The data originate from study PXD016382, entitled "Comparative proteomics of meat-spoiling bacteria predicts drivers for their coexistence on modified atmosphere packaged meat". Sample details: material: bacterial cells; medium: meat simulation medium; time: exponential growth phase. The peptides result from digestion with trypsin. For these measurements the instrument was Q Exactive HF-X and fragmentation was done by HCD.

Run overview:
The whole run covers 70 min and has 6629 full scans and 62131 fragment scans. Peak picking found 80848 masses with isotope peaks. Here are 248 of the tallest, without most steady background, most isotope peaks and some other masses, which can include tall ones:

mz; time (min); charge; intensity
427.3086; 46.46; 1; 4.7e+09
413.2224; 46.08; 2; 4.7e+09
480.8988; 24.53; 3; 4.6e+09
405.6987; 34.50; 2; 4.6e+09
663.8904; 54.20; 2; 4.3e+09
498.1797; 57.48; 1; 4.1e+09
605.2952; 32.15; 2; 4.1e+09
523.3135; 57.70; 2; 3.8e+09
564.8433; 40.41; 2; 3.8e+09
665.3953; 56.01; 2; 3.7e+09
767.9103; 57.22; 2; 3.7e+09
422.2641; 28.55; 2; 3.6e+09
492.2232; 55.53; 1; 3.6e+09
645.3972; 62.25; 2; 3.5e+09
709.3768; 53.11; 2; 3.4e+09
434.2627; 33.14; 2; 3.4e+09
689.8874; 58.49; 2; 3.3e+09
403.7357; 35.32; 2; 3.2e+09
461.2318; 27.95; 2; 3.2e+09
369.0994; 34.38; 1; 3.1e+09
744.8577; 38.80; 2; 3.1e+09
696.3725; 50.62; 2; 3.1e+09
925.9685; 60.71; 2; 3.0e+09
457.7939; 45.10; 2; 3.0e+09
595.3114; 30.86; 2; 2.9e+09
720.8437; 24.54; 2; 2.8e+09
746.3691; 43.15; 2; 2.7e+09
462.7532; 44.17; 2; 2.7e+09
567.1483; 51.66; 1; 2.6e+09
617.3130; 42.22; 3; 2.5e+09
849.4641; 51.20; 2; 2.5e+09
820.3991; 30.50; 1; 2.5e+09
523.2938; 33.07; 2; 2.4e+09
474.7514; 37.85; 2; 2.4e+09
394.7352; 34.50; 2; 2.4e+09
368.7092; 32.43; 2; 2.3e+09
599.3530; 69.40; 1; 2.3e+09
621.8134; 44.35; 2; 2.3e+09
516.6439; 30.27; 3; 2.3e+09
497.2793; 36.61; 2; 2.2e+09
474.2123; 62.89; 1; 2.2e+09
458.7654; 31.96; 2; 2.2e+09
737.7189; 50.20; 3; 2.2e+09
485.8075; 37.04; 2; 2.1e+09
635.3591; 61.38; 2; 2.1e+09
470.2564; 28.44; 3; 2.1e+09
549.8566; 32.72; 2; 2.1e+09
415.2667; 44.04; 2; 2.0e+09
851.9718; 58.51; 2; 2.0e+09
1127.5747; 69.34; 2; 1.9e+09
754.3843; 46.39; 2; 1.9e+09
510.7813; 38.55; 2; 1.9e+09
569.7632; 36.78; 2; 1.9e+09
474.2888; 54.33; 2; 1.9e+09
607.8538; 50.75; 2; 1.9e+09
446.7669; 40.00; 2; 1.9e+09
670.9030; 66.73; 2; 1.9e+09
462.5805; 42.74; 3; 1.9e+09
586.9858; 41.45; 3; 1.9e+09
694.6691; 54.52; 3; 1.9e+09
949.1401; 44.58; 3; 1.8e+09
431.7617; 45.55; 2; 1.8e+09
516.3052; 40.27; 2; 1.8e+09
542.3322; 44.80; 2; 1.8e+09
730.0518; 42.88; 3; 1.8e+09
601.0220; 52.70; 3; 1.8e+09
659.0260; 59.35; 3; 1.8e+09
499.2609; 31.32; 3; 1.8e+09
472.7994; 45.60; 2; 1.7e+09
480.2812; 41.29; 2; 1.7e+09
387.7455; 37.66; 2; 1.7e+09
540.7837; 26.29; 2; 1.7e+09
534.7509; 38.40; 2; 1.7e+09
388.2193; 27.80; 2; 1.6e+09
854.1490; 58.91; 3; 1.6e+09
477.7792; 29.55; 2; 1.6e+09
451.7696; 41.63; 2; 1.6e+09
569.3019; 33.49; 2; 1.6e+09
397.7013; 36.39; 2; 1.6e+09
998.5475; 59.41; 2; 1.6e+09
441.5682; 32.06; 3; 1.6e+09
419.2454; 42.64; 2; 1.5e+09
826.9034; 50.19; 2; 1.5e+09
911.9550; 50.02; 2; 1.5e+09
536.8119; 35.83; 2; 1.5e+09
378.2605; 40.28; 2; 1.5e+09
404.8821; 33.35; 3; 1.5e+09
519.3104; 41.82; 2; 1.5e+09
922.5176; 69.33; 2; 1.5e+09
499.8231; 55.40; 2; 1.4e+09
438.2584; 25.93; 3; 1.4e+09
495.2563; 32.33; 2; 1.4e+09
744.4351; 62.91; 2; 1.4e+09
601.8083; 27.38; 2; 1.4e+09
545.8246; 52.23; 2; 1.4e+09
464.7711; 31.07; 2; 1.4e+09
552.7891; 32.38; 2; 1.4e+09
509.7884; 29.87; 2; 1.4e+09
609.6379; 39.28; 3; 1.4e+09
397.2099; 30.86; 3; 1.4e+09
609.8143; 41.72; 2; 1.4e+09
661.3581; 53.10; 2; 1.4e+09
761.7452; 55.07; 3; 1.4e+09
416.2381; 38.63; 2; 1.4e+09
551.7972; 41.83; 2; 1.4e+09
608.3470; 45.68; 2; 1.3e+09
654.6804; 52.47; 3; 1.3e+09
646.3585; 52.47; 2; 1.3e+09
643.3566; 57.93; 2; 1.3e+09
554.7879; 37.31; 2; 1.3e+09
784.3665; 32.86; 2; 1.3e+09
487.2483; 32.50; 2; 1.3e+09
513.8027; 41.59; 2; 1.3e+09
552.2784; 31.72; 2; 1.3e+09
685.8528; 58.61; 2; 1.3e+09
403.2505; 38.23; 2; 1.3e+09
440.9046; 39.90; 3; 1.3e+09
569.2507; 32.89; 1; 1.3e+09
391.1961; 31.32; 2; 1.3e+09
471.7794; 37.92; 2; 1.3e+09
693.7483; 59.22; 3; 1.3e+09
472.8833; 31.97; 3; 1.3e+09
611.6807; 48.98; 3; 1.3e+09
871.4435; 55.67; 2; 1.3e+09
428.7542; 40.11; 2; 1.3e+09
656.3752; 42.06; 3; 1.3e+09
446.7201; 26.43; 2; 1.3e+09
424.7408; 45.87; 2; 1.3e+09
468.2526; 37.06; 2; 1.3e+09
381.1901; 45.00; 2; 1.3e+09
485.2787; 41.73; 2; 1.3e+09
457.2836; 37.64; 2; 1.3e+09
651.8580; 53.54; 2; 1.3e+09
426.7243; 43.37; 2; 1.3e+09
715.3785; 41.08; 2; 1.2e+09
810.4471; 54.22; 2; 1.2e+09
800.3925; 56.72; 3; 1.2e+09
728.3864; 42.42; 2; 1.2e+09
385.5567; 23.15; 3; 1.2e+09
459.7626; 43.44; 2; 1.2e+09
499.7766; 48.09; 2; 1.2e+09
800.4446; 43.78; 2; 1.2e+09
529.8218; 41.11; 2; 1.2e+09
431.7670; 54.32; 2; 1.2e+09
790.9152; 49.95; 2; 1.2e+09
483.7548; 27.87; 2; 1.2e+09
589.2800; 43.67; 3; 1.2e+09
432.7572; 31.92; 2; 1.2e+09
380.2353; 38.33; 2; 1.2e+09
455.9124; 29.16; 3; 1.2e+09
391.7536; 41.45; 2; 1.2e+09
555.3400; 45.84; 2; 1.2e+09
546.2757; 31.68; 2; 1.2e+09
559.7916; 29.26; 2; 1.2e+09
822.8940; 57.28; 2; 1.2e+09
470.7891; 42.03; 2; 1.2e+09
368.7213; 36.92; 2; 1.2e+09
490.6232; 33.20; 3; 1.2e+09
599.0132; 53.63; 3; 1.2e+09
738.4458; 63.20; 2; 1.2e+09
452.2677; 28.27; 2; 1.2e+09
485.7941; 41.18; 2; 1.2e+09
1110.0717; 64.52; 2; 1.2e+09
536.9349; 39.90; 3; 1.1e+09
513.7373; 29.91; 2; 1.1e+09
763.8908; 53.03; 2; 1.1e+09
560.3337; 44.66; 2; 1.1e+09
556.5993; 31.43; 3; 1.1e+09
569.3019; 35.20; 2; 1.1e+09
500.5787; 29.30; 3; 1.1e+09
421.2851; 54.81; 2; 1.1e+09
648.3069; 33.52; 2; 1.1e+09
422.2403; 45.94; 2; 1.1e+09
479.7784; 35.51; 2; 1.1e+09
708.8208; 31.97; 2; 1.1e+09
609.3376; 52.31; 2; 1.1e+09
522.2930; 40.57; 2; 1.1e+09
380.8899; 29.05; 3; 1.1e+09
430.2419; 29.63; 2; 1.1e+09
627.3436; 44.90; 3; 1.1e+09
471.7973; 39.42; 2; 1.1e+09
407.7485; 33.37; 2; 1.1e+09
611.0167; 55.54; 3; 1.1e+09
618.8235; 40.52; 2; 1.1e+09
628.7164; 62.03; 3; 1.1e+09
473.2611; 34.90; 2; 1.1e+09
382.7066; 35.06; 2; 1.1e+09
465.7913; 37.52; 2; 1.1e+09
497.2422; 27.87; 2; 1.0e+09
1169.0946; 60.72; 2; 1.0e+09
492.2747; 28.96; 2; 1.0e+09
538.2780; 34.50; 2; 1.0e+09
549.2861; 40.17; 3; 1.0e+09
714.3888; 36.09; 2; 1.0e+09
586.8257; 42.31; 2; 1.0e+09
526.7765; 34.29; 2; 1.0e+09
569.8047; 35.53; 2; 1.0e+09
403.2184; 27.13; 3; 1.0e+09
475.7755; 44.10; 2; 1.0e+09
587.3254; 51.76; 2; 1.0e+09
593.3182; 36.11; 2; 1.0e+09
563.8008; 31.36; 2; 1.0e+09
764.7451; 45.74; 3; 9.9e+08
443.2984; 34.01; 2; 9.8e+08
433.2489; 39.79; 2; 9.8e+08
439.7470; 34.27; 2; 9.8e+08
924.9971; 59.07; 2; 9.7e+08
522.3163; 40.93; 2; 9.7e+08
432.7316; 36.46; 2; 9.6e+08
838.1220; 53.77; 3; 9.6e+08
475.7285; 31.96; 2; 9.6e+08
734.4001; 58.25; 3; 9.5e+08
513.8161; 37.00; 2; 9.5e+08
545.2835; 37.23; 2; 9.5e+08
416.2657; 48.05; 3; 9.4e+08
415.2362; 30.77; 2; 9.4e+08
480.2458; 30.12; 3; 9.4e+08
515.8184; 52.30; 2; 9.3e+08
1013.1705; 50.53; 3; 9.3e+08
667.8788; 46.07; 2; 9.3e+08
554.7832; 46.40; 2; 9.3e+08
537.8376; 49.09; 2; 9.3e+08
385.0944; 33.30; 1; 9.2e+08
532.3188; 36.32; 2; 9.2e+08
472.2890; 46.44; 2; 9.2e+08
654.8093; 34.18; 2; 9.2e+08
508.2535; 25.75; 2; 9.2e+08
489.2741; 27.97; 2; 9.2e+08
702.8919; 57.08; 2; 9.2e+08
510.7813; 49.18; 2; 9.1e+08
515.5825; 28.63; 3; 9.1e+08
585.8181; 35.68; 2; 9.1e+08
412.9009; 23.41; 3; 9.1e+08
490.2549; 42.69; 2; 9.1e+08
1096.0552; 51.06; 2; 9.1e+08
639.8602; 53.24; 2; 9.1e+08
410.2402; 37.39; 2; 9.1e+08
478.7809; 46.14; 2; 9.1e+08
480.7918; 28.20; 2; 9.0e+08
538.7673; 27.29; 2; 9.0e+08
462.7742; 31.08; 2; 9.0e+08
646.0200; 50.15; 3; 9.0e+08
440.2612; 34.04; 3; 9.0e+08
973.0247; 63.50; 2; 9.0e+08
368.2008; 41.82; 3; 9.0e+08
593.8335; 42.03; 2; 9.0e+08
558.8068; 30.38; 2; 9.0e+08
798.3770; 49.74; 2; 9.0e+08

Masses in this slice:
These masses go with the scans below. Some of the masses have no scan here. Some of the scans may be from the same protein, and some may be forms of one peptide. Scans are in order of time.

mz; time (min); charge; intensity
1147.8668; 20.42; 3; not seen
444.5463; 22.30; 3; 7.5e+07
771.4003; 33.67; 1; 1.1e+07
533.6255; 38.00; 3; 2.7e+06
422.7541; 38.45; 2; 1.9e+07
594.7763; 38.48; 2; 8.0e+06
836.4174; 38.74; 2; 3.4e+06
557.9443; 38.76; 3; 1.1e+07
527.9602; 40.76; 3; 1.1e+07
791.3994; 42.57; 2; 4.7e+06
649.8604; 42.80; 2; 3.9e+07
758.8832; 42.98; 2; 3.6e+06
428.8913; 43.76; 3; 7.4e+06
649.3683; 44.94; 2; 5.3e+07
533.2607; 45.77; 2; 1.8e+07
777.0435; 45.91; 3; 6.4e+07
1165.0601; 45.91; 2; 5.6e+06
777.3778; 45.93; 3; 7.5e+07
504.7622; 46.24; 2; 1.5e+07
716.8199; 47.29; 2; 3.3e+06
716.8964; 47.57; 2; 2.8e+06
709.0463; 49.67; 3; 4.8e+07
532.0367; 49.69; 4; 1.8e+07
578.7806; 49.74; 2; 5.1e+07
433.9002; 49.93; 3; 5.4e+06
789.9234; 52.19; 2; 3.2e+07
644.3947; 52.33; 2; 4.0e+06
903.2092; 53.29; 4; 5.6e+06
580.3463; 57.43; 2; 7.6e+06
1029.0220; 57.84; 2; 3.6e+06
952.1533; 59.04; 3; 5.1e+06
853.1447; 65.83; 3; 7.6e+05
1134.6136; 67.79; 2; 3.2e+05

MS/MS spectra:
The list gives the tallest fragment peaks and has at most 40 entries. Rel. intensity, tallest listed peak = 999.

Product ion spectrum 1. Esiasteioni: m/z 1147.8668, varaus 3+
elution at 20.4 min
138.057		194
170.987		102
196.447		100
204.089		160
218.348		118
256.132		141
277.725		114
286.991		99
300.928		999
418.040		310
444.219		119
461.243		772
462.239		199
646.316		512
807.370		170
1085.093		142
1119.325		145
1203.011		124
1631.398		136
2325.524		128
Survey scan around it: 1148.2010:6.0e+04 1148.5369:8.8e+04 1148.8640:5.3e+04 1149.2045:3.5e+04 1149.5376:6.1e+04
Ion assignments: no assignments
Suggested sequence: unidentified

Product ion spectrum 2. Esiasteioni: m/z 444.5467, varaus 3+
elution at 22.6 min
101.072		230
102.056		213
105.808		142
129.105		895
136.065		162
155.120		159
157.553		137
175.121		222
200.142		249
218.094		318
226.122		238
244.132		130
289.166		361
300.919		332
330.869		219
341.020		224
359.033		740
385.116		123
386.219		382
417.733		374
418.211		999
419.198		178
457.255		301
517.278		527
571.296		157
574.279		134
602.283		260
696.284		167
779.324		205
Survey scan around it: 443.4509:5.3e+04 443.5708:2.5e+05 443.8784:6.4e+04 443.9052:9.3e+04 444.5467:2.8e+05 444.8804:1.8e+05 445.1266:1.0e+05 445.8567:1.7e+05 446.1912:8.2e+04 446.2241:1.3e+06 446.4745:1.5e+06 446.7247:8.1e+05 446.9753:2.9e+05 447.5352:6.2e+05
Ion assignments: no assignments
Suggested sequence: unassigned

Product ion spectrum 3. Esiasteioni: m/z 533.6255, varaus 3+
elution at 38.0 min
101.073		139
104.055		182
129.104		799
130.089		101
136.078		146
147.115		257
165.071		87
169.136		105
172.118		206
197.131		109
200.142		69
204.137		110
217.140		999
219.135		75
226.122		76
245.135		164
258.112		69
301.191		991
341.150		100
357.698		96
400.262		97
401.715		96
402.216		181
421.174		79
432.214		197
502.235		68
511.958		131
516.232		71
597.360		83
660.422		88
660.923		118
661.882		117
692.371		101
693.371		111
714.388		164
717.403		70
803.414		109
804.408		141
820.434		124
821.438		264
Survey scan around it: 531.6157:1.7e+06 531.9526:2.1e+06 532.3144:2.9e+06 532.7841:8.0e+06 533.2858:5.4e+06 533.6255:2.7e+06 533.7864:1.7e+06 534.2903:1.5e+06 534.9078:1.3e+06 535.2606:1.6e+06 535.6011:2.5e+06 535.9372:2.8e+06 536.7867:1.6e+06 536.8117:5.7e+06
Ion assignments:
- y1 +K, 147.12
- y6, 714.39
- y6^2+, 357.70
- y10^2+, 597.36
- y11^2+ +E, 661.88
- y1-H2O, 129.10
- y1-NH3, 130.09
- y12-NH3^2+, 717.40
- b3-CH4SO, 341.15
- parent-CH4SO^3+, 511.96
- Q immonium, 101.07
- M immonium, 104.06
Suggested sequence: M[Oxidation]QELRPIPQDLNK isolated at M+1
Match confidence: probable, 90%
Other possibilities: nothing close
Source protein: YceG family protein (RAK27_13150, A0AAW9JY96)

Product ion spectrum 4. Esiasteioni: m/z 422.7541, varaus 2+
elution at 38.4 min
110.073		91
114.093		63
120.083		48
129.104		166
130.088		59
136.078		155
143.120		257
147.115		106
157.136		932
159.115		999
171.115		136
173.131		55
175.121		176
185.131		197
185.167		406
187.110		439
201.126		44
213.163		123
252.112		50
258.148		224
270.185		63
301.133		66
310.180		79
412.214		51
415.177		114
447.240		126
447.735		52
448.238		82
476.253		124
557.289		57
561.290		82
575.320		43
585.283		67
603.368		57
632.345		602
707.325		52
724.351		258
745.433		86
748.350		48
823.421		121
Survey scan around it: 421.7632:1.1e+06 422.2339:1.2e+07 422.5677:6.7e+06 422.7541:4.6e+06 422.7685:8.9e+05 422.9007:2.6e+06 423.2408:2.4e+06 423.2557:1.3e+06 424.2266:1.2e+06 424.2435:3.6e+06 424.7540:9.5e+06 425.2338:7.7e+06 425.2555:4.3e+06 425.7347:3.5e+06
Ion assignments:
- y1 +R, 175.12
- y4 +SVD, 476.25
- y5 +V, 575.32
- y6 +G, 632.35
- y7 +L, 745.43
- b2 +VL, 213.16
- b3 +G, 270.19
- a2, 185.17
Suggested sequence: VLGVSVDR
Match confidence: secure, 99%
Other possibilities: nothing close
Source protein: YceG family protein (RAK27_13150, A0AAW9JY96)
Apparently also in the isolation window: ALSVAVYNHYK, 3+, precursor 422.23. Ions: y1 147.12, b2 185.13, y2 310.18, y3 447.24, y4 561.29, y5 724.35, y6 823.42

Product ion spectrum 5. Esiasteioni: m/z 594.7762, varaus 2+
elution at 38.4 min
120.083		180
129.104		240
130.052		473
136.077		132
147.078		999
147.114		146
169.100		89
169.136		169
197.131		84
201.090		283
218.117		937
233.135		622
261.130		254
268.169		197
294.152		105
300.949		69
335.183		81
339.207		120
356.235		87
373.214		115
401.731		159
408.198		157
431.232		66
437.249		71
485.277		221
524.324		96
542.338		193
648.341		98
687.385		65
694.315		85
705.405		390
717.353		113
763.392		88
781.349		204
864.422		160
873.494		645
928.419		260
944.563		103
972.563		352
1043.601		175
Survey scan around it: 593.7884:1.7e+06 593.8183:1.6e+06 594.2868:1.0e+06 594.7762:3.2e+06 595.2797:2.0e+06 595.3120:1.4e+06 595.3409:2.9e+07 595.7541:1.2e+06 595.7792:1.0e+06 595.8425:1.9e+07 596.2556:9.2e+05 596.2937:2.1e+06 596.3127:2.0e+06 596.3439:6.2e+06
Ion assignments:
- y1 +K, 147.11
- y2 +M[Oxidation], 294.15
- y6, 694.32
- y7 +S, 781.35
- y8 +F, 928.42
- b2 +M[Oxidation]L, 261.13
- b3 +F, 408.20
- y1-H2O, 129.10
- y7-CH4SO, 717.35
- y8-CH4SO, 864.42
- b2-CH4SO, 197.13
- b4-CH4SO, 431.23
- a2, 233.14
- F immonium, 120.08
Suggested sequence: M[Oxidation]LFSGEDVM[Oxidation]K
Match confidence: secure, 99%
Other possibilities: nothing close
Source protein: ATP-binding cassette domain-containing protein (RAK27_02555, A0AAW9JV58)
Apparently also in the isolation window: KQVSVYPAVAQ, 2+, precursor 595.34. Ions: y1 147.08, y2 218.12, b3 356.24, y5 485.28, b5 542.34, y6 648.34, b6 705.41, b8 873.49, b9 972.56, b10 1043.60

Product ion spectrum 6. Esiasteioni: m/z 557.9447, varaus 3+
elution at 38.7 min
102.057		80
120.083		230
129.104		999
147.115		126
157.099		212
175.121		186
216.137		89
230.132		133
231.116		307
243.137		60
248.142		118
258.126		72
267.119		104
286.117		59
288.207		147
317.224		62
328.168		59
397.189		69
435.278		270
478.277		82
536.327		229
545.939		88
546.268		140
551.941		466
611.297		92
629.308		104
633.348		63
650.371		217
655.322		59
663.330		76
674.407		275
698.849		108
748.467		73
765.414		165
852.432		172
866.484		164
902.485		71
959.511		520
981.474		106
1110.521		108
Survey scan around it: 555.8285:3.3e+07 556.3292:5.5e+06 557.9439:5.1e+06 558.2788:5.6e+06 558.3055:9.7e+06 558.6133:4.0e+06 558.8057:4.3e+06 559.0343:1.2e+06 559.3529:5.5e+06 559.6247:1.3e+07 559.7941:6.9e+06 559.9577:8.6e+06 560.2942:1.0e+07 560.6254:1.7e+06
Ion assignments:
- y1 +R, 175.12
- y2 +L, 288.21
- y3 +F, 435.28
- y4 +T, 536.33
- y5 +N, 650.37
- y7 +SD, 852.43
- y8 +E, 981.47
- y9 +E, 1110.52
- y11^2+ +SK, 663.33
- y12^2+ +A, 698.85
- y5-NH3, 633.35
- y10-NH3^2+, 611.30
- b2-H2O, 258.13
- a2, 248.14
- parent-H2O^3+, 551.94
- E immonium, 102.06
- F immonium, 120.08
Suggested sequence: QFASKEESDNTFLR
Match confidence: secure, 99%
Other possibilities: nothing close
Source protein: ATP-binding cassette domain-containing protein (RAK27_02555, A0AAW9JV58)
Apparently also in the isolation window: GVGGGNPVTMVK, 2+, precursor 558.31. Ions: y1 147.12, b2 157.10, b5 328.17, y4 478.28, y9 902.49, y10 959.51

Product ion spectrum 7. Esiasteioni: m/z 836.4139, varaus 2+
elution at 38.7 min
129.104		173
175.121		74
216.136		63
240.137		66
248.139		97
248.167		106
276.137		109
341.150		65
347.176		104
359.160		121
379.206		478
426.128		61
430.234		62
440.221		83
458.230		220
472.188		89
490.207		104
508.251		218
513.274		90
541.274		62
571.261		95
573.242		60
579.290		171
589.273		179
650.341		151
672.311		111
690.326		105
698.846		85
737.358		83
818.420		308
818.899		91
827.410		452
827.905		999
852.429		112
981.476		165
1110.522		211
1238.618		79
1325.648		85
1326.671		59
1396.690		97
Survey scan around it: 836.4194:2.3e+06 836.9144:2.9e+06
Same neutral mass as scan 6, at another charge and at about the same time. Recurring here: scan 6's y1, y7, y8, y9 and y12^2+.
Ion assignments:
- y1 +R, 175.12
- y7, 852.43
- y8 +E, 981.48
- y9 +E, 1110.52
- y10 +K, 1238.62
- y11 +S, 1325.65
- y12 +A, 1396.69
- y12^2+, 698.85
- b2 +QF, 276.14
- b3 +A, 347.18
- parent-H2O^2+, 827.41
- parent-NH3^2+, 827.91
- SK internal, 216.14
Suggested sequence: QFASKEESDNTFLR
Match confidence: secure, 99%
Other possibilities: nothing close
Source protein: ATP-binding cassette domain-containing protein (RAK27_02555, A0AAW9JV58)

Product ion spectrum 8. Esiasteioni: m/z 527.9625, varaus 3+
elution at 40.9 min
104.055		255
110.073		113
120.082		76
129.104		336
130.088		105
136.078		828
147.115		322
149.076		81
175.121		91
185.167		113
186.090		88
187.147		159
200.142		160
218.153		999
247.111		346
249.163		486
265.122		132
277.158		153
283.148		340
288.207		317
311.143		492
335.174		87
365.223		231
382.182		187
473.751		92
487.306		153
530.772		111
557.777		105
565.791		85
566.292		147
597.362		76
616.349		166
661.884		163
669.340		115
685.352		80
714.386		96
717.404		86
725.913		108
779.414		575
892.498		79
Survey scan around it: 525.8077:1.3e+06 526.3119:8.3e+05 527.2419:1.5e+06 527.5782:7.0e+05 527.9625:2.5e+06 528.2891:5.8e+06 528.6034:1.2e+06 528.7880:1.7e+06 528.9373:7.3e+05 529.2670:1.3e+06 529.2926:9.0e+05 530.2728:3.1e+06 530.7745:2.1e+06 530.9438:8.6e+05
Ion assignments:
- y1 +K, 147.12
- y6, 714.39
- y10^2+, 597.36
- y11^2+ +E, 661.88
- y12^2+ +Q, 725.91
- y1-H2O, 129.10
- y1-NH3, 130.09
- y12-NH3^2+, 717.40
- M immonium, 104.06
Suggested sequence: MQELRPIPQDLNK
Match confidence: probable, 90%
Other possibilities: nothing close
Source protein: YceG family protein (RAK27_13150, A0AAW9JY96)

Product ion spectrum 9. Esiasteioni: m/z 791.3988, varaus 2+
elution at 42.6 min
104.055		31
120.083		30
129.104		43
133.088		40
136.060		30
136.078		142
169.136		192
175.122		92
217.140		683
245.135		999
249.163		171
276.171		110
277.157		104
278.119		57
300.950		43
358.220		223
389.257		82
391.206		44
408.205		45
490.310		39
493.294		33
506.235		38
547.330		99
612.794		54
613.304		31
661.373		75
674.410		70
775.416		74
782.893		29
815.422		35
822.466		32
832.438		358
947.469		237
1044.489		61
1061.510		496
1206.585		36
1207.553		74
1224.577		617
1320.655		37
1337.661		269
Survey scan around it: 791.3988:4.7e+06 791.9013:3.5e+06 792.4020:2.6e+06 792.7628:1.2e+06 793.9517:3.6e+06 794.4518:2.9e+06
Ion assignments:
- y1 +R, 175.12
- y2 +T, 276.17
- y3 +L, 389.26
- y4 +T, 490.31
- y5 +G, 547.33
- y6 +N, 661.37
- y7 +N, 775.42
- y8 +G, 832.44
- y9 +D, 947.47
- y10 +N, 1061.51
- y11 +Y, 1224.58
- y11^2+, 612.79
- y12 +I, 1337.66
- b2 +IM, 245.14
- b3 +I, 358.22
- y10-NH3, 1044.49
- y11-NH3, 1207.55
- a2, 217.14
- parent-NH3^2+, 782.89
- IY-CO internal, 249.16
- IY internal, 277.16
- YN internal, 278.12
- IYN internal, 391.21
- IYND internal, 506.24
- M immonium, 104.06
- Y immonium, 136.08
Suggested sequence: IMIYNDGNNGTLTR
Match confidence: secure, 99%
Other possibilities: nothing close
Source protein: YceG family protein (RAK27_13150, A0AAW9JY96)

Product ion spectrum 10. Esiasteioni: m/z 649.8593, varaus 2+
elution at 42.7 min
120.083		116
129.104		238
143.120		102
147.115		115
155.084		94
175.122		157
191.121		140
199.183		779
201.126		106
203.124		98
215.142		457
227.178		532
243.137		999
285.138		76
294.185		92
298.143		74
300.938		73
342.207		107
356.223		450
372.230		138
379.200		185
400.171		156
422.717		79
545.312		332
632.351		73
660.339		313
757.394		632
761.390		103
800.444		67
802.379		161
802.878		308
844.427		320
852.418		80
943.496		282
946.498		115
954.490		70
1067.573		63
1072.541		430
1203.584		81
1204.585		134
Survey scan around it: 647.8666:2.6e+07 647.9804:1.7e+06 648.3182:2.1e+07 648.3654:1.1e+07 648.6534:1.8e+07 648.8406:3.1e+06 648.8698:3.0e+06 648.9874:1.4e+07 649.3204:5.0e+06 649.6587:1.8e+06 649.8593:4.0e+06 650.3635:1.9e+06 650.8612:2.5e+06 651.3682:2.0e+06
Ion assignments:
- y1 +R, 175.12
- y5, 545.31
- y6 +N[Deamidated], 660.34
- y7 +P, 757.39
- y7^2+, 379.20
- y8 +S, 844.43
- y8^2+, 422.72
- y9 +V, 943.50
- y10 +E, 1072.54
- b2 +II, 227.18
- b3 +E, 356.22
- a2, 199.18
- IE-CO internal, 215.14
- IE internal, 243.14
- IEV internal, 342.21
Suggested sequence: IIEVSPN[Deamidated]GVVDR
Match confidence: secure, 99%
Other possibilities: nothing close
Source protein: ATP-binding cassette domain-containing protein (RAK27_02555, A0AAW9JV58)

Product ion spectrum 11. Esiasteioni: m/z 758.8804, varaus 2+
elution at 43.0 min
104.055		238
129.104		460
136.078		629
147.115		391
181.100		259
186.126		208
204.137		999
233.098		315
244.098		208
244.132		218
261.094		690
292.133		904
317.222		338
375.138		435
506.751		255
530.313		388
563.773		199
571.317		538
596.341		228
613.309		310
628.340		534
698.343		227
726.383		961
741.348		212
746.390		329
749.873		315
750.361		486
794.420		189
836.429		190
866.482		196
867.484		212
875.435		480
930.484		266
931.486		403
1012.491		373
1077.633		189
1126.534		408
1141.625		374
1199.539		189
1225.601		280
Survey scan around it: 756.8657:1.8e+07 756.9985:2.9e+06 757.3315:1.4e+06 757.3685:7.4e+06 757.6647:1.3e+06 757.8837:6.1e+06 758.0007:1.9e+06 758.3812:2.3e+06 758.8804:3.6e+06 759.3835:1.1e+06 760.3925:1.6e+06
Ion assignments: no assignments
Suggested sequence: unknown

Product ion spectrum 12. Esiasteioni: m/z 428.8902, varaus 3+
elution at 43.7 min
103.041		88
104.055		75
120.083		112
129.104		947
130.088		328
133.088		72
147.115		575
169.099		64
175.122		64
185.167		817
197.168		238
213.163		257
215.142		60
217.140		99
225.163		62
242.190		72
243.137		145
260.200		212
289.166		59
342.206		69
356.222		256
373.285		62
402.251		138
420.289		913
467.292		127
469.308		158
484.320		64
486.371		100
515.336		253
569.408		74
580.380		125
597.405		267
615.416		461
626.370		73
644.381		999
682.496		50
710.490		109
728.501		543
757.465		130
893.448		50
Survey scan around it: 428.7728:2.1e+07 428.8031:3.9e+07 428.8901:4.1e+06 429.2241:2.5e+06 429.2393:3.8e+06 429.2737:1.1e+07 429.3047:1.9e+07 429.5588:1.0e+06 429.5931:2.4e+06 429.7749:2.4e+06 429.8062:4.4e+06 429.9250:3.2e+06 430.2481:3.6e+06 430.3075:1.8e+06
Ion assignments:
- y1 +K, 147.12
- y8, 893.45
- y1-NH3, 130.09
- a2, 217.14
- M immonium, 104.06
- F immonium, 120.08
Suggested sequence: MLFSGEDVMKK
Match confidence: uncertain, 60%
Other possibilities: nothing close
Source protein: ATP-binding cassette domain-containing protein (RAK27_02555, A0AAW9JV58), if the peptide is right

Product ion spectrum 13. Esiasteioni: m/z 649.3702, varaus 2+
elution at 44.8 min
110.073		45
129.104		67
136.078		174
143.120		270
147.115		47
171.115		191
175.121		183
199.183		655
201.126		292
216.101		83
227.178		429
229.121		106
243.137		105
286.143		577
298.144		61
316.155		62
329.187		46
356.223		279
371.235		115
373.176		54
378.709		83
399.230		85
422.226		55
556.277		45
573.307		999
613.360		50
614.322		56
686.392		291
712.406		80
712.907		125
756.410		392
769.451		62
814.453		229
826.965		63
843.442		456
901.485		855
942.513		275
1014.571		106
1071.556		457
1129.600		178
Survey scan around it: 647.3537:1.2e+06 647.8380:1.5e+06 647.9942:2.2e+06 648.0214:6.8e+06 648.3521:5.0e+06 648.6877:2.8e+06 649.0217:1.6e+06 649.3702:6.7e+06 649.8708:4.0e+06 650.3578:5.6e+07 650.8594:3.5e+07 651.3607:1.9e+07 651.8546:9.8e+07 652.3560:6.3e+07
Relative to scan 10, this peptide measures about 0.98 Da lighter. Recurring here: that scan's b2, b3 and y1. Shifted by that mass, divided by the ion's charge: scan 10's y7 to 756.41, y7^2+ to 378.71, y8 to 843.44, y8^2+ to 422.23, y9 to 942.51.
Ion assignments:
- y1 +R, 175.12
- y7, 756.41
- y7^2+, 378.71
- y8 +S, 843.44
- y8^2+, 422.23
- y9 +V, 942.51
- y10 +E, 1071.56
- b2 +II, 227.18
- b3 +E, 356.22
- a2, 199.18
- EVS-H2O internal, 298.14
- EVS internal, 316.16
Suggested sequence: IIEVSPNGVVDR
Match confidence: probable, 90%
Other possibilities: nothing close
Source protein: ATP-binding cassette domain-containing protein (RAK27_02555, A0AAW9JV58)
Apparently also in the isolation window: GIDISQIPATER, 2+, precursor 650.36. Ions: b2 171.12, b3 286.14, b4 399.23, y5 573.31, b6 614.32, y6 686.39, y7 814.45, y8 901.49, y9 1014.57, y10 1129.60

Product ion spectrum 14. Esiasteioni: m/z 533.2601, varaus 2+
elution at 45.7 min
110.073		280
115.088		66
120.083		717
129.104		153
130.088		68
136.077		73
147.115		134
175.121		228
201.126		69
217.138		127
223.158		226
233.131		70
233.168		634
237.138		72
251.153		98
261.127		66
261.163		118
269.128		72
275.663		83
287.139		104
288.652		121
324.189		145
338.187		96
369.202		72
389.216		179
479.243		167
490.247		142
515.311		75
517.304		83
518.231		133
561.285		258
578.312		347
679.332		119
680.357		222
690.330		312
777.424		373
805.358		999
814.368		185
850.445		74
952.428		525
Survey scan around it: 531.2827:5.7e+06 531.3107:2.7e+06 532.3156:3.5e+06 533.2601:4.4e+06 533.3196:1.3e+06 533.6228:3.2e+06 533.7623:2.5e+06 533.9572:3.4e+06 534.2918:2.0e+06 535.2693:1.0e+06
Ion assignments:
- y1 +R, 175.12
- y3 +WE, 490.25
- y4 +A, 561.29
- y5 +E, 690.33
- y6 +D, 805.36
- y7 +F, 952.43
- b2 +IF, 261.16
- y2-NH3, 287.14
- a2, 233.17
- F immonium, 120.08
Suggested sequence: IFDEAWER
Match confidence: secure, 99%
Other possibilities: nothing close
Source protein: UPF0346 protein RAK27_17825 (RAK27_17825, A0AAW9JY04)
Apparently also in the isolation window: NIHNVPFPYEQIK, 3+, precursor 533.62. Ions: y1 147.12, b4 479.24, y4 517.30, b5 578.31, y6 777.42

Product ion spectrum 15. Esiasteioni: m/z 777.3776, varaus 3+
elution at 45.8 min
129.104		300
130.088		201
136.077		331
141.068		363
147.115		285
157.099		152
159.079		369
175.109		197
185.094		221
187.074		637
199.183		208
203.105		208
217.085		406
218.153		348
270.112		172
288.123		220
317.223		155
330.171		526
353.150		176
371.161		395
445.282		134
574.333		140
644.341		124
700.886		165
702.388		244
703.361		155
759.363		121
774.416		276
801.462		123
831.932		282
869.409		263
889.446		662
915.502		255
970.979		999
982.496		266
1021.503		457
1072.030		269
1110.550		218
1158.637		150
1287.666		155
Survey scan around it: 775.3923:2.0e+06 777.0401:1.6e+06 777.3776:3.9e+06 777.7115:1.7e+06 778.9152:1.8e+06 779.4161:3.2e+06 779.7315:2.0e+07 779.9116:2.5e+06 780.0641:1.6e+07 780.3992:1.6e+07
Ion assignments:
- y1 +K, 147.12
- y2 +A, 218.15
- y3 +V, 317.22
- y4 +Q, 445.28
- y5 +E, 574.33
- y6 +Q, 702.39
- y7 +V, 801.46
- y8 +N, 915.50
- y10 +DK, 1158.64
- y11 +E, 1287.67
- y11^2+, 644.34
- y12^2+ +L, 700.89
- y13^2+ +F, 774.42
- y14^2+ +D, 831.93
- y15^2+ +D, 889.45
- y16^2+ +Y, 970.98
- y17^2+ +T, 1021.50
- y18^2+ +T, 1072.03
- b2 +AD, 187.07
- b3 +T, 288.12
- y1-H2O, 129.10
- y1-NH3, 130.09
- b3-H2O, 270.11
- b4-H2O, 371.16
- a2, 159.08
- TT-CO internal, 175.11
- TT-H2O internal, 185.09
- TT internal, 203.11
- DT internal, 217.09
- Y immonium, 136.08
Suggested sequence: ADTTYDDFLEDKNVQEQVAK isolated at M+1
Match confidence: secure, 99%
Other possibilities: nothing close
Source protein: ATP-binding cassette domain-containing protein (RAK27_02555, A0AAW9JV58)

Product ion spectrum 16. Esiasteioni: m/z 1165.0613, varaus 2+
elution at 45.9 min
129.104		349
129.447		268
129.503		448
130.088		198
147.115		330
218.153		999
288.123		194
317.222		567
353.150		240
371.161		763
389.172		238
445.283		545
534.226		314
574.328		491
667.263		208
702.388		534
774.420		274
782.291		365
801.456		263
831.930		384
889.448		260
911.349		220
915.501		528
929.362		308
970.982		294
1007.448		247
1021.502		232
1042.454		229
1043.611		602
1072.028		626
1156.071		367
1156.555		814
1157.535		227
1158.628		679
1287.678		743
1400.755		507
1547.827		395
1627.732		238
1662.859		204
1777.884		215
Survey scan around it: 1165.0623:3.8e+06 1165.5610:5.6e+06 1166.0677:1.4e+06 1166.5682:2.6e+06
Ion assignments:
- y1 +K, 147.12
- y2 +A, 218.15
- y3 +V, 317.22
- y4 +Q, 445.28
- y5 +E, 574.33
- y6 +Q, 702.39
- y7 +V, 801.46
- y8 +N, 915.50
- y10 +DK, 1158.63
- y11 +E, 1287.68
- y12 +L, 1400.76
- y13 +F, 1547.83
- y13^2+, 774.42
- y14 +D, 1662.86
- y14^2+, 831.93
- y15 +D, 1777.88
- y15^2+, 889.45
- y16^2+ +Y, 970.98
- y17^2+ +T, 1021.50
- y18^2+ +T, 1072.03
- b3 +ADT, 288.12
- b4 +T, 389.17
- b6 +YD, 667.26
- b7 +D, 782.29
- b8 +F, 929.36
- b9 +L, 1042.45
- b14, 1627.73
- y1-H2O, 129.10
- y1-NH3, 130.09
- b4-H2O, 371.16
- b5-H2O, 534.23
- b8-H2O, 911.35
- parent-NH3^2+, 1156.56
Suggested sequence: ADTTYDDFLEDKNVQEQVAK
Match confidence: secure, 99%
Other possibilities: nothing close
Source protein: ATP-binding cassette domain-containing protein (RAK27_02555, A0AAW9JV58)

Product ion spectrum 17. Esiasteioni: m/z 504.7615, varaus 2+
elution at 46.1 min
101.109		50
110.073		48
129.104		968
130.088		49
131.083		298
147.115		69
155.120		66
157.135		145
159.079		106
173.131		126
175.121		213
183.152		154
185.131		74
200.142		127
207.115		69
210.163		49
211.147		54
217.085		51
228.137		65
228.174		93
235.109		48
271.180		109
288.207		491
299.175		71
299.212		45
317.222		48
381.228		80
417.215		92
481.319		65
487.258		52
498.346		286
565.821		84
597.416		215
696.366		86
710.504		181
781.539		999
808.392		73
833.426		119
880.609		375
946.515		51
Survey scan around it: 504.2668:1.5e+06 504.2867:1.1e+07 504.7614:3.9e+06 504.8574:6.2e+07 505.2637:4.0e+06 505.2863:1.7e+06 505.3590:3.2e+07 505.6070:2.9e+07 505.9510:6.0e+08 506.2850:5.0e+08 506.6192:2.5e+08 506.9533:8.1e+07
Ion assignments:
- y1 +R, 175.12
- y2 +L, 288.21
- y6, 808.39
- y2-NH3, 271.18
- a2, 173.13
Suggested sequence: ISDEEFLR
Match confidence: favoured, 70%
Other possibilities: nothing close
Source protein: DnaD domain protein (MX635_13730, A0AAW8RH08), if the peptide is right

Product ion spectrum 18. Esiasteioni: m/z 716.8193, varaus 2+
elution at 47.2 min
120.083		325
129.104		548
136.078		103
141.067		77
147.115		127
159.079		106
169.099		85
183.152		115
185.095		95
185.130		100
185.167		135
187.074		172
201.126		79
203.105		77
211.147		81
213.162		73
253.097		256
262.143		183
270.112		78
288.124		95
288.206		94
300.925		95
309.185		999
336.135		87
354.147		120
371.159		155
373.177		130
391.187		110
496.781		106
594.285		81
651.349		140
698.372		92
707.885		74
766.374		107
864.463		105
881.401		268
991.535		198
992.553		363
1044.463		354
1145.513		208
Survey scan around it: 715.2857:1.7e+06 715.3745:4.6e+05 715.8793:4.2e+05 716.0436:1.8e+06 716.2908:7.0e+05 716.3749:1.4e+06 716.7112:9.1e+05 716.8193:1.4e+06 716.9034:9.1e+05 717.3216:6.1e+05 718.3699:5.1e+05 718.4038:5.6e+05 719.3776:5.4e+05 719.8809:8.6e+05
Against scan 16, this peptide measures about 896.48 Da lighter. Recurring here: scan 16's b3 and y1. Moved by the same mass: that scan's y10 to 262.14 (y2 here), y11 to 391.19 (y3 here), y13 to 651.35 (y5 here), y14 to 766.37 (y6 here), y15 to 881.40 (y7 here).
Ion assignments:
- y1 +K, 147.12
- y2 +D, 262.14
- y3 +E, 391.19
- y5 +FL, 651.35
- y6 +D, 766.37
- y7 +D, 881.40
- y8 +Y, 1044.46
- y9 +T, 1145.51
- b2 +AD, 187.07
- b3 +T, 288.12
- y1-H2O, 129.10
- y3-H2O, 373.18
- b3-H2O, 270.11
- b4-H2O, 371.16
- a2, 159.08
- F immonium, 120.08
- Y immonium, 136.08
Suggested sequence: ADTTYDDFLEDK
Match confidence: secure, 99%
Other possibilities: nothing close
Source protein: ATP-binding cassette domain-containing protein (RAK27_02555, A0AAW9JV58)

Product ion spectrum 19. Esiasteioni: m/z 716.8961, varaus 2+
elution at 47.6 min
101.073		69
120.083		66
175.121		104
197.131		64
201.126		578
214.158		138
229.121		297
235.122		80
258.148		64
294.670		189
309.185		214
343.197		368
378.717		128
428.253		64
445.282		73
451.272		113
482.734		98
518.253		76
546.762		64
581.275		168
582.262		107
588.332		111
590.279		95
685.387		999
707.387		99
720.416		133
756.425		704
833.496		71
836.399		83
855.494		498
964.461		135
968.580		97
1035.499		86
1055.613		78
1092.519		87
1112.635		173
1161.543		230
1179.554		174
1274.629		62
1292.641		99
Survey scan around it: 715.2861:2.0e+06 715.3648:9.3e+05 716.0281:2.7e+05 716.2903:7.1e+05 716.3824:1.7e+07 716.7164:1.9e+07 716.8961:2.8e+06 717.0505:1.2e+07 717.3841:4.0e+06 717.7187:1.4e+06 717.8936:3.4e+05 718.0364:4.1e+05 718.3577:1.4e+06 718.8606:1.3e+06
Ion assignments:
- y4, 445.28
- y6 +FQ, 720.42
- y7 +I, 833.50
- y2-NH3, 258.15
- y4-NH3, 428.25
- b5-H2O, 581.28
- b5-NH3, 582.26
- a1, 101.07
- a2, 214.16
- parent-H2O^2+, 707.39
- F immonium, 120.08
Suggested sequence: QIDNQIFQGIQK isolated at M+1
Match confidence: favoured, 70%
Other possibilities: nothing close
Source protein: YceG family protein (RAK27_13150, A0AAW9JY96), if the peptide is right

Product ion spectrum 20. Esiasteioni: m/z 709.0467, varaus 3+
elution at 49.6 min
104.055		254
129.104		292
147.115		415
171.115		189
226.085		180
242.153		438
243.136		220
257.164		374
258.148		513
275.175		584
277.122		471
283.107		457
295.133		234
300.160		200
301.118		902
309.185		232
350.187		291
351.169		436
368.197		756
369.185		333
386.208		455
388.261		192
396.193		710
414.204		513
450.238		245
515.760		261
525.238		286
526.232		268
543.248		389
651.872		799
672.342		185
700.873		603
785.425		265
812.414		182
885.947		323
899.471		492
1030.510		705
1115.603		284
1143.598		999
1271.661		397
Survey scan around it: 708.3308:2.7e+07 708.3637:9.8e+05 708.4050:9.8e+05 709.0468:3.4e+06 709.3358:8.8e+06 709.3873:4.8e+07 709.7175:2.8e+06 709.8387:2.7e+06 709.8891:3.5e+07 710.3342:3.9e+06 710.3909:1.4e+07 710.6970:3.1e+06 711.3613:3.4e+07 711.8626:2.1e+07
Ion assignments:
- y14^2+, 812.41
- y15^2+ +F, 885.95
- b3 +GAL, 242.15
Suggested sequence: GALLFGSHDHQFIQTIANR
Match confidence: uncertain, 60%
Other possibilities: nothing close
Source protein: ATP-binding cassette domain-containing protein (RAK27_02555, A0AAW9JV58), if the peptide is right

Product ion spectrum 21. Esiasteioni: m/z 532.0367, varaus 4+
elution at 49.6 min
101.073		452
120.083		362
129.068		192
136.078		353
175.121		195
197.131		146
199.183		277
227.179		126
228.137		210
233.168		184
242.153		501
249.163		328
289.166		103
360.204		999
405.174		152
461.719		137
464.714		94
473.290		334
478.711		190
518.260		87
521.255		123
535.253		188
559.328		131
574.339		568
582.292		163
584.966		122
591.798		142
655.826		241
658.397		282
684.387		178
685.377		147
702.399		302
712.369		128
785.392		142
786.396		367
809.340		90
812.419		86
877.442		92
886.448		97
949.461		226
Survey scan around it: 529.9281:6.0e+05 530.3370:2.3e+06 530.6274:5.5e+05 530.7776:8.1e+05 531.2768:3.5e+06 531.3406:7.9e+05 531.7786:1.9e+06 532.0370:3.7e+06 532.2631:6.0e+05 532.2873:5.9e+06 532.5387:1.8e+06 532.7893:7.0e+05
Ion assignments:
- y1 +R, 175.12
- y2 +N, 289.17
- y3 +A, 360.20
- y4 +I, 473.29
- y5 +T, 574.34
- y6 +Q, 702.40
- y14^2+, 812.42
- b2 +GA, 129.07
- b3 +L, 242.15
- b6 +LFG, 559.33
- b10^2+, 518.26
- b11^2+ +Q, 582.29
- b12^2+ +F, 655.83
- b13^2+ +I, 712.37
- y6-H2O, 684.39
- y6-NH3, 685.38
- y15-NH3^2+, 877.44
- a2, 101.07
- LL-CO internal, 199.18
- LL internal, 227.18
- F immonium, 120.08
Suggested sequence: GALLFGSHDHQFIQTIANR
Match confidence: secure, 99%
Other possibilities: nothing close
Source protein: ATP-binding cassette domain-containing protein (RAK27_02555, A0AAW9JV58)

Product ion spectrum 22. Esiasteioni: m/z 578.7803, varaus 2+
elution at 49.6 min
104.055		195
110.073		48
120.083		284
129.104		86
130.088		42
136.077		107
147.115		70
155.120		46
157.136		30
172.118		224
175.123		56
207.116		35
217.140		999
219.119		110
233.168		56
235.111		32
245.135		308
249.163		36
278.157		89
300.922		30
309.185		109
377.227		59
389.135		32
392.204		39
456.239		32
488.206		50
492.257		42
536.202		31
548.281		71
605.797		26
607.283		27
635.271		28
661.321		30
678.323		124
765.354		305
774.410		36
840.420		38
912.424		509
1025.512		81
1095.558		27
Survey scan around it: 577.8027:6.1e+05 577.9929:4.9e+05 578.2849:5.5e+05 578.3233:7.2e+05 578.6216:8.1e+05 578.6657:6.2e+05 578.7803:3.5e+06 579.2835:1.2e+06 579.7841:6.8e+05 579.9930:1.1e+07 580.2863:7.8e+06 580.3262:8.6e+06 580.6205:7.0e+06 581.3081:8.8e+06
Ion assignments:
- y1 +K, 147.12
- y2 +M, 278.16
- y3 +V, 377.23
- y4 +D, 492.26
- y6 +GE, 678.32
- y7 +S, 765.35
- y8 +F, 912.42
- y9 +L, 1025.51
- b2 +ML, 245.14
- b3 +F, 392.20
- y1-H2O, 129.10
- y1-NH3, 130.09
- a2, 217.14
- FS-CO internal, 207.12
- FS internal, 235.11
- SGED internal, 389.14
- M immonium, 104.06
- F immonium, 120.08
Suggested sequence: MLFSGEDVMK
Match confidence: secure, 99%
Other possibilities: nothing close
Source protein: ATP-binding cassette domain-containing protein (RAK27_02555, A0AAW9JV58)

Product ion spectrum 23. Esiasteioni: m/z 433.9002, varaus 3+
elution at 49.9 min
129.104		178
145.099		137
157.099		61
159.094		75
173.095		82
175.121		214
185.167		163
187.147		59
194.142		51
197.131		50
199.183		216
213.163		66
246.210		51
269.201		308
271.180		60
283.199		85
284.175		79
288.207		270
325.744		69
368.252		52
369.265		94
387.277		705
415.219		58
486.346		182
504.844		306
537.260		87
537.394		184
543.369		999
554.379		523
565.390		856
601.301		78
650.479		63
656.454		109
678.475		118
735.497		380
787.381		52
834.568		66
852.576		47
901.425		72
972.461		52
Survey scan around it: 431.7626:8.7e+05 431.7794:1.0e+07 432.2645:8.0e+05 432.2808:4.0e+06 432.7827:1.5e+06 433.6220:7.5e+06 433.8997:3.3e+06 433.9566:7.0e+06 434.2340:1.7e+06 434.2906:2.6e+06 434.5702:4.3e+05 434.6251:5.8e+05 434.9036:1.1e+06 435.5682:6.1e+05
Ion assignments:
- y2 +HK, 284.18
- y3 +M, 415.22
- y4 +W, 601.30
- y5 +W, 787.38
- y6 +N, 901.43
- y7 +A, 972.46
- y8^2+ +T, 537.26
- y1-H2O, 129.10
- a2, 199.18
- W immonium, 159.09
Suggested sequence: IITANWWMHK
Match confidence: probable, 90%
Other possibilities: nothing close
Source protein: YceG family protein (RAK27_13150, A0AAW9JY96)

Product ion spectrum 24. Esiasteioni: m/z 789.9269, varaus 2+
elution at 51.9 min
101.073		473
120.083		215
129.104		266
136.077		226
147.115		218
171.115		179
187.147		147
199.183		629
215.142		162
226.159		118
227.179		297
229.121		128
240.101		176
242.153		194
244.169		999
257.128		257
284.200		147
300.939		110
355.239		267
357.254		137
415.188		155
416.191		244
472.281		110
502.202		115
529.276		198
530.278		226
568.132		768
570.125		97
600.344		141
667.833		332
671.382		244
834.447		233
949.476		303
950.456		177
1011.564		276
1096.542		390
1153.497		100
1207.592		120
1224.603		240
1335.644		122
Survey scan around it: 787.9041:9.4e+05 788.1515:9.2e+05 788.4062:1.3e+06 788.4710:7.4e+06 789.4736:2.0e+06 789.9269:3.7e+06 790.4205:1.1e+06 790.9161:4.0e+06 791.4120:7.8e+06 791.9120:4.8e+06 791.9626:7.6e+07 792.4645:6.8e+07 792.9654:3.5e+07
Ion assignments:
- y1 +K, 147.12
- y2 +P, 244.17
- y3 +I, 357.25
- y4 +D, 472.28
- y5 +Q, 600.34
- y6 +A, 671.38
- y7 +Y, 834.45
- y8 +D, 949.48
- y9 +F, 1096.54
- y10 +Q, 1224.60
- b2 +LL, 227.18
- b3 +Q, 355.24
- y1-H2O, 129.10
- y2-H2O, 226.16
- y10-NH3, 1207.59
- y11-NH3, 1335.64
- y11-H2O^2+, 667.83
- a2, 199.18
- DI internal, 229.12
- LQ internal, 242.15
- QQ internal, 257.13
- Q immonium, 101.07
- F immonium, 120.08
- Y immonium, 136.08
Suggested sequence: LLQQFDYAQDIPK
Match confidence: secure, 99%
Other possibilities: nothing close
Source protein: YceG family protein (RAK27_13150, A0AAW9JY96)

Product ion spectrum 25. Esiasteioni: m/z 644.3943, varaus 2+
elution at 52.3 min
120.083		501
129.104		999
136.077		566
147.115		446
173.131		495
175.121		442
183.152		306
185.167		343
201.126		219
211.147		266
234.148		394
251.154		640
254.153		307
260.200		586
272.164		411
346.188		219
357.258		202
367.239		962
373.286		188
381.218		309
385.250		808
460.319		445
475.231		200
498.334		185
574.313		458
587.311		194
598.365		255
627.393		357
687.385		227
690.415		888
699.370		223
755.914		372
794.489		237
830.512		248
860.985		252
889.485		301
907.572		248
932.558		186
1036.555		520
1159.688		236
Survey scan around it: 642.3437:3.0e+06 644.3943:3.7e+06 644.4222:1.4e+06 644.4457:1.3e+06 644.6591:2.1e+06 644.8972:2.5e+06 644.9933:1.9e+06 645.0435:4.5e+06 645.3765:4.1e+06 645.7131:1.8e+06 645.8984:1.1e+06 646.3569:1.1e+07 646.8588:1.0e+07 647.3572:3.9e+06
Ion assignments:
- y1 +K, 147.12
- y2 +S, 234.15
- y3 +F, 381.22
- y8, 932.56
- y11 +GAV, 1159.69
- b6, 598.37
- b8 +PV, 794.49
- b9 +L, 907.57
- y1-H2O, 129.10
- F immonium, 120.08
Suggested sequence: KGAVEIPVLFSK
Match confidence: secure, 99%
Other possibilities: nothing close
Source protein: YceG family protein (RAK27_13150, A0AAW9JY96)

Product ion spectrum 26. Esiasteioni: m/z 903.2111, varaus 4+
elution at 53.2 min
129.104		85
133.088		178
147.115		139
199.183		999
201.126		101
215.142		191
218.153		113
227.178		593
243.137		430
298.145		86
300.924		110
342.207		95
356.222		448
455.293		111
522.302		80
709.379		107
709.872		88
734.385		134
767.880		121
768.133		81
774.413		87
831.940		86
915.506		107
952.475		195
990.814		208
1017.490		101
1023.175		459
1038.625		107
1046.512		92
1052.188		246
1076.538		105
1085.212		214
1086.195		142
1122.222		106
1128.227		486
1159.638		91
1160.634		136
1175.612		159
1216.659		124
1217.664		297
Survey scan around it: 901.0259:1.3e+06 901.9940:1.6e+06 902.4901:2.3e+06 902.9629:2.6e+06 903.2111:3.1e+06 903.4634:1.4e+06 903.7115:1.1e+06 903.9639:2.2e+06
Ion assignments:
- y1 +K, 147.12
- y2 +A, 218.15
- y8, 915.51
- y9^2+ +K, 522.30
- y13^2+, 774.41
- y14^2+ +D, 831.94
- y25^3+, 952.48
- y26^3+ +N[Deamidated], 990.81
- y27^3+ +P, 1023.18
- y28^3+ +S, 1052.19
- y29^3+ +V, 1085.21
- y30^3+ +E, 1128.23
- b2 +II, 227.18
- b3 +E, 356.22
- b4 +V, 455.29
- y1-H2O, 129.10
- y2-NH3, 201.13
- a2, 199.18
- IE-CO internal, 215.14
- IE internal, 243.14
- IEV internal, 342.21
Suggested sequence: IIEVSPN[Deamidated]GVVDRADTTYDDFLEDKNVQEQVAK isolated at M+1
Match confidence: favoured, 70%
Other possibilities: IIEVSPNGVVDRADTTYDDFLEDKNVQEQVAK isolated at M+2 - outside chance, 20%
Source protein: ATP-binding cassette domain-containing protein (RAK27_02555, A0AAW9JV58)

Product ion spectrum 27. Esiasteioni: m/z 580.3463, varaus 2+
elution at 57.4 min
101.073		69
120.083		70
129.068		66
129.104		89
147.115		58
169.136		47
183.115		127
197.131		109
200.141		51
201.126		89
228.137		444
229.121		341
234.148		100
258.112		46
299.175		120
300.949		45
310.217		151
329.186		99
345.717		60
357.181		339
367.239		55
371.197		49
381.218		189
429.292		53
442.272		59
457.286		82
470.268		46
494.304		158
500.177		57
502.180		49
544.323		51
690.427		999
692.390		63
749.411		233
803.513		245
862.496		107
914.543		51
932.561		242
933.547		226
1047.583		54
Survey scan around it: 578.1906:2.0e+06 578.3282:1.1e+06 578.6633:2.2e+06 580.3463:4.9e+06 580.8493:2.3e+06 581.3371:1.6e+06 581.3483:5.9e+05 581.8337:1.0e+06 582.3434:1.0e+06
Relative to scan 25, this peptide measures about 128.10 Da lighter. Shared peaks include scan 25's y1, y2, y3 and y8. Moved by the same mass: that scan's b6 to 470.27 (b5 here).
Ion assignments:
- y1 +K, 147.12
- y2 +S, 234.15
- y3 +F, 381.22
- y4 +L, 494.30
- y6 +PV, 690.43
- y6^2+, 345.72
- y7 +I, 803.51
- y8 +E, 932.56
- b2 +GA, 129.07
- b3 +V, 228.14
- b4 +E, 357.18
- b5 +I, 470.27
- y1-H2O, 129.10
- y8-H2O, 914.54
- a2, 101.07
- a3, 200.14
- a4, 329.19
- a5, 442.27
- PV-CO internal, 169.14
- PV internal, 197.13
- VE-CO internal, 201.13
- VE internal, 229.12
- IPV internal, 310.22
- PVLF internal, 457.29
- PVLFS internal, 544.32
- F immonium, 120.08
Suggested sequence: GAVEIPVLFSK
Match confidence: secure, 99%
Other possibilities: nothing close
Source protein: YceG family protein (RAK27_13150, A0AAW9JY96)

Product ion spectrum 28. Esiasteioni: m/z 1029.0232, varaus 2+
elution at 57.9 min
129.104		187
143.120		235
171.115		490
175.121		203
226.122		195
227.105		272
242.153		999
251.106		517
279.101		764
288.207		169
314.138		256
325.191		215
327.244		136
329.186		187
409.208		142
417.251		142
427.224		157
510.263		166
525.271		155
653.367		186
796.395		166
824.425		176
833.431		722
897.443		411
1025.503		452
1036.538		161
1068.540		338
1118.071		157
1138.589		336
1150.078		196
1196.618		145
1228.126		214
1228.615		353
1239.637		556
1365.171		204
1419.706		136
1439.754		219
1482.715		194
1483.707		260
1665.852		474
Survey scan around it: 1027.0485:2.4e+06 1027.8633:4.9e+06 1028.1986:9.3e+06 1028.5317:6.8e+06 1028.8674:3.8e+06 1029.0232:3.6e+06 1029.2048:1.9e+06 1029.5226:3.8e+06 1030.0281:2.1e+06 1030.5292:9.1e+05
Ion assignments:
- y1 +R, 175.12
- y2 +I, 288.21
- y3 +E, 417.25
- y6 +TYD, 796.40
- y7 +T, 897.44
- y8 +Q, 1025.50
- y9 +L, 1138.59
- y10 +T, 1239.64
- y12 +SL, 1439.75
- y14 +PE, 1665.85
- y14^2+, 833.43
- b2 +DY, 279.10
- y14-H2O^2+, 824.43
- a2, 251.11
- PE internal, 227.11
- LQ internal, 242.15
- PES internal, 314.14
- LPES internal, 427.22
Suggested sequence: DYLPESLTLQTTYDEIR
Match confidence: secure, 99%
Other possibilities: nothing close
Source protein: YceG family protein (RAK27_13150, A0AAW9JY96)

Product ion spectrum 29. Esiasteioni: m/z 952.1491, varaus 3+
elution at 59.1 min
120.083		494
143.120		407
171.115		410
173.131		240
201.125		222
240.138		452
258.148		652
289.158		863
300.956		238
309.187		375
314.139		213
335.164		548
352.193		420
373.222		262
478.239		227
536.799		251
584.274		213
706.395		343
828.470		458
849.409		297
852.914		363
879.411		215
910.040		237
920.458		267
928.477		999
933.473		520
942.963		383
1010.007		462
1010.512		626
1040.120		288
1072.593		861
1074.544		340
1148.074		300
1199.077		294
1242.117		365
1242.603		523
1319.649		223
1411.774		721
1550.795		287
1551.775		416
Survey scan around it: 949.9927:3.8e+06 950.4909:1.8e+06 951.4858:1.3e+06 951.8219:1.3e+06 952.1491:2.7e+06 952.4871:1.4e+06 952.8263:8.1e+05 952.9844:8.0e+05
Ion assignments:
- y3 +PTR, 373.22
- y7, 828.47
- y9 +PF, 1072.59
- y9^2+, 536.80
- y12 +PLE, 1411.77
- y12^2+, 706.40
- y16^2+, 928.48
- y17^2+ +Y, 1010.01
- y18^2+ +E, 1074.54
- y19^2+ +F, 1148.07
- y21^2+ +ST, 1242.12
- b2 +GL, 171.12
- b3 +S, 258.15
- b3-H2O, 240.14
- a2, 143.12
- LS-CO internal, 173.13
- LS internal, 201.13
- PSE internal, 314.14
- F immonium, 120.08
- y17^2+ isotope, 1010.51
Suggested sequence: GLSISTFEYPSEMPLEPFPTEKPTR isolated at M+1
Match confidence: probable, 90%
Other possibilities: nothing close
Source protein: YceG family protein (RAK27_13150, A0AAW9JY96)

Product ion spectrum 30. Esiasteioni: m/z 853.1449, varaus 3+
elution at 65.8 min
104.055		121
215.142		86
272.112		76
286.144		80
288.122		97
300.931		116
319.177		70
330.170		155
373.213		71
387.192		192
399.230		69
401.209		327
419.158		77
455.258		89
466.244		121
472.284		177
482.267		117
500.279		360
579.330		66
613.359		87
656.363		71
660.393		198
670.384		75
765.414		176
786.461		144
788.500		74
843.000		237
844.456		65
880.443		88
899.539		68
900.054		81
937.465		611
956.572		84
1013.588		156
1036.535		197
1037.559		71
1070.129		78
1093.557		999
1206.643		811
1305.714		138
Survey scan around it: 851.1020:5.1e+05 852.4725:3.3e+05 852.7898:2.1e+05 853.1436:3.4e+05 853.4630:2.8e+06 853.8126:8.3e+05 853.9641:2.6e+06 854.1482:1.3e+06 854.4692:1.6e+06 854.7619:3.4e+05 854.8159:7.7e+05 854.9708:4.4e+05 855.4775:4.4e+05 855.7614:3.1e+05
Ion assignments:
- y5, 660.39
- y6 +K, 788.50
- y14^2+, 786.46
- y15^2+ +I, 843.00
- y16^2+ +I, 899.54
- y17^2+ +N, 956.57
- y18^2+ +N, 1013.59
- y19^2+ +L, 1070.13
- b4, 419.16
- b3-H2O, 272.11
- M immonium, 104.06
Suggested sequence: ASMELNNIINADGSLLLKPFQLR
Match confidence: probable, 90%
Other possibilities: nothing close
Source protein: YceG family protein (RAK27_13150, A0AAW9JY96)
Apparently also in the isolation window: LTDAVLGVGDWLFSGR, 2+, precursor 853.46. Ions: b2 215.14, y3 319.18, b3 330.17, b4 401.21, y4 466.24, b5 500.28, y5 579.33, b6 613.36, b7 670.38, y6 765.41, y7 880.44, y8 937.47, y9 1036.54, y10 1093.56, y11 1206.64, y12 1305.71

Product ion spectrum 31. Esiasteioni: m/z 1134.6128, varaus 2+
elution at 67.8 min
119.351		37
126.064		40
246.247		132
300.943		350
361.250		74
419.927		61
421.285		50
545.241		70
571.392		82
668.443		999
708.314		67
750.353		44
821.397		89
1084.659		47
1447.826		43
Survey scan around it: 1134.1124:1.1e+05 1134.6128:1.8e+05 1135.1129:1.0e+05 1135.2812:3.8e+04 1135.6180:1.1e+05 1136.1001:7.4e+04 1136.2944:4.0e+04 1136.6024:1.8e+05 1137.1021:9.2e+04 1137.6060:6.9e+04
Ion assignments:
- y3 +ITK, 361.25
- y5 +PL, 571.39
- y6 +P, 668.44
- y10, 1084.66
- b5, 545.24
- b6 +Y, 708.31
- b7 +L, 821.40
- IPPL internal, 421.29
Suggested sequence: ADVQMYLFSQAMTIPPLITK isolated at M+1
Match confidence: probable, 90%
Other possibilities: nothing close
Source protein: YceG family protein (RAK27_13150, A0AAW9JY96)

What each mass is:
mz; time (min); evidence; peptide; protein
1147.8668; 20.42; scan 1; unknown; -
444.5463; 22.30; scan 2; unknown; -
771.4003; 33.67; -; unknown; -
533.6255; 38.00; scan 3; M[Oxidation]QELRPIPQDLNK isolated at M+1; YceG family protein (A0AAW9JY96)
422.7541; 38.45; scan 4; VLGVSVDR; YceG family protein (A0AAW9JY96)
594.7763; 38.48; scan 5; M[Oxidation]LFSGEDVM[Oxidation]K; ATP-binding cassette domain-containing protein (A0AAW9JV58)
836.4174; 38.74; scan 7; QFASKEESDNTFLR; ATP-binding cassette domain-containing protein (A0AAW9JV58)
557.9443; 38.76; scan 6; QFASKEESDNTFLR; ATP-binding cassette domain-containing protein (A0AAW9JV58)
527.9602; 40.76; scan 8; MQELRPIPQDLNK; YceG family protein (A0AAW9JY96)
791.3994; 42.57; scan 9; IMIYNDGNNGTLTR; YceG family protein (A0AAW9JY96)
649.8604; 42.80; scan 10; IIEVSPN[Deamidated]GVVDR; ATP-binding cassette domain-containing protein (A0AAW9JV58)
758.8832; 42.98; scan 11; unknown; -
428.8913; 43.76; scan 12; MLFSGEDVMKK (uncertain); ATP-binding cassette domain-containing protein (A0AAW9JV58), if the peptide is right
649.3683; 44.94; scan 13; IIEVSPNGVVDR; ATP-binding cassette domain-containing protein (A0AAW9JV58)
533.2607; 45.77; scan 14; IFDEAWER; UPF0346 protein RAK27_17825 (A0AAW9JY04)
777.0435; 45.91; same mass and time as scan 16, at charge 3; ADTTYDDFLEDKNVQEQVAK; ATP-binding cassette domain-containing protein (A0AAW9JV58)
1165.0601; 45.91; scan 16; ADTTYDDFLEDKNVQEQVAK; ATP-binding cassette domain-containing protein (A0AAW9JV58)
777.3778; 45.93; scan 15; ADTTYDDFLEDKNVQEQVAK isolated at M+1; ATP-binding cassette domain-containing protein (A0AAW9JV58)
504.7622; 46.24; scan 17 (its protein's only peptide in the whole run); ISDEEFLR (uncertain); DnaD domain protein (A0AAW8RH08), if the peptide is right (rests on one peptide)
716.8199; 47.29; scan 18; ADTTYDDFLEDK; ATP-binding cassette domain-containing protein (A0AAW9JV58)
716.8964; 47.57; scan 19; QIDNQIFQGIQK isolated at M+1 (uncertain); YceG family protein (A0AAW9JY96), if the peptide is right
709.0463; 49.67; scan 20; GALLFGSHDHQFIQTIANR (uncertain); ATP-binding cassette domain-containing protein (A0AAW9JV58), if the peptide is right
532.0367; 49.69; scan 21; GALLFGSHDHQFIQTIANR; ATP-binding cassette domain-containing protein (A0AAW9JV58)
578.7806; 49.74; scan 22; MLFSGEDVMK; ATP-binding cassette domain-containing protein (A0AAW9JV58)
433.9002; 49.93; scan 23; IITANWWMHK; YceG family protein (A0AAW9JY96)
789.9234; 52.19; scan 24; LLQQFDYAQDIPK; YceG family protein (A0AAW9JY96)
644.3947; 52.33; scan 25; KGAVEIPVLFSK; YceG family protein (A0AAW9JY96)
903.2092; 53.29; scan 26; IIEVSPN[Deamidated]GVVDRADTTYDDFLEDKNVQEQVAK isolated at M+1 (uncertain); ATP-binding cassette domain-containing protein (A0AAW9JV58)
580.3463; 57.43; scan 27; GAVEIPVLFSK; YceG family protein (A0AAW9JY96)
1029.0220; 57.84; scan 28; DYLPESLTLQTTYDEIR; YceG family protein (A0AAW9JY96)
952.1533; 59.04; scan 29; GLSISTFEYPSEMPLEPFPTEKPTR isolated at M+1; YceG family protein (A0AAW9JY96)
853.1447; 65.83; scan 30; ASMELNNIINADGSLLLKPFQLR; YceG family protein (A0AAW9JY96)
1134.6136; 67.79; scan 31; ADVQMYLFSQAMTIPPLITK isolated at M+1; YceG family protein (A0AAW9JY96)

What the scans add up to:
- Scans 3, 4, 8, 9, 23, 24, 25, 27, 28, 29, 30 and 31: 11 peptides of YceG family protein (RAK27_13150, A0AAW9JY96). These scans cover residues 1-13, 224-248, 256-295, 312-331, 382-391 and 423-469 of its 541 residues. Scan 19 may belong here too.
- Scans 5, 6, 7, 10, 13, 15, 16, 18, 21, 22 and 26: 7 peptides of ATP-binding cassette domain-containing protein (RAK27_02555, A0AAW9JV58). These scans cover residues 408-421, 427-436 and 488-538 of its 542 residues. Scans 12 and 20 may belong here too.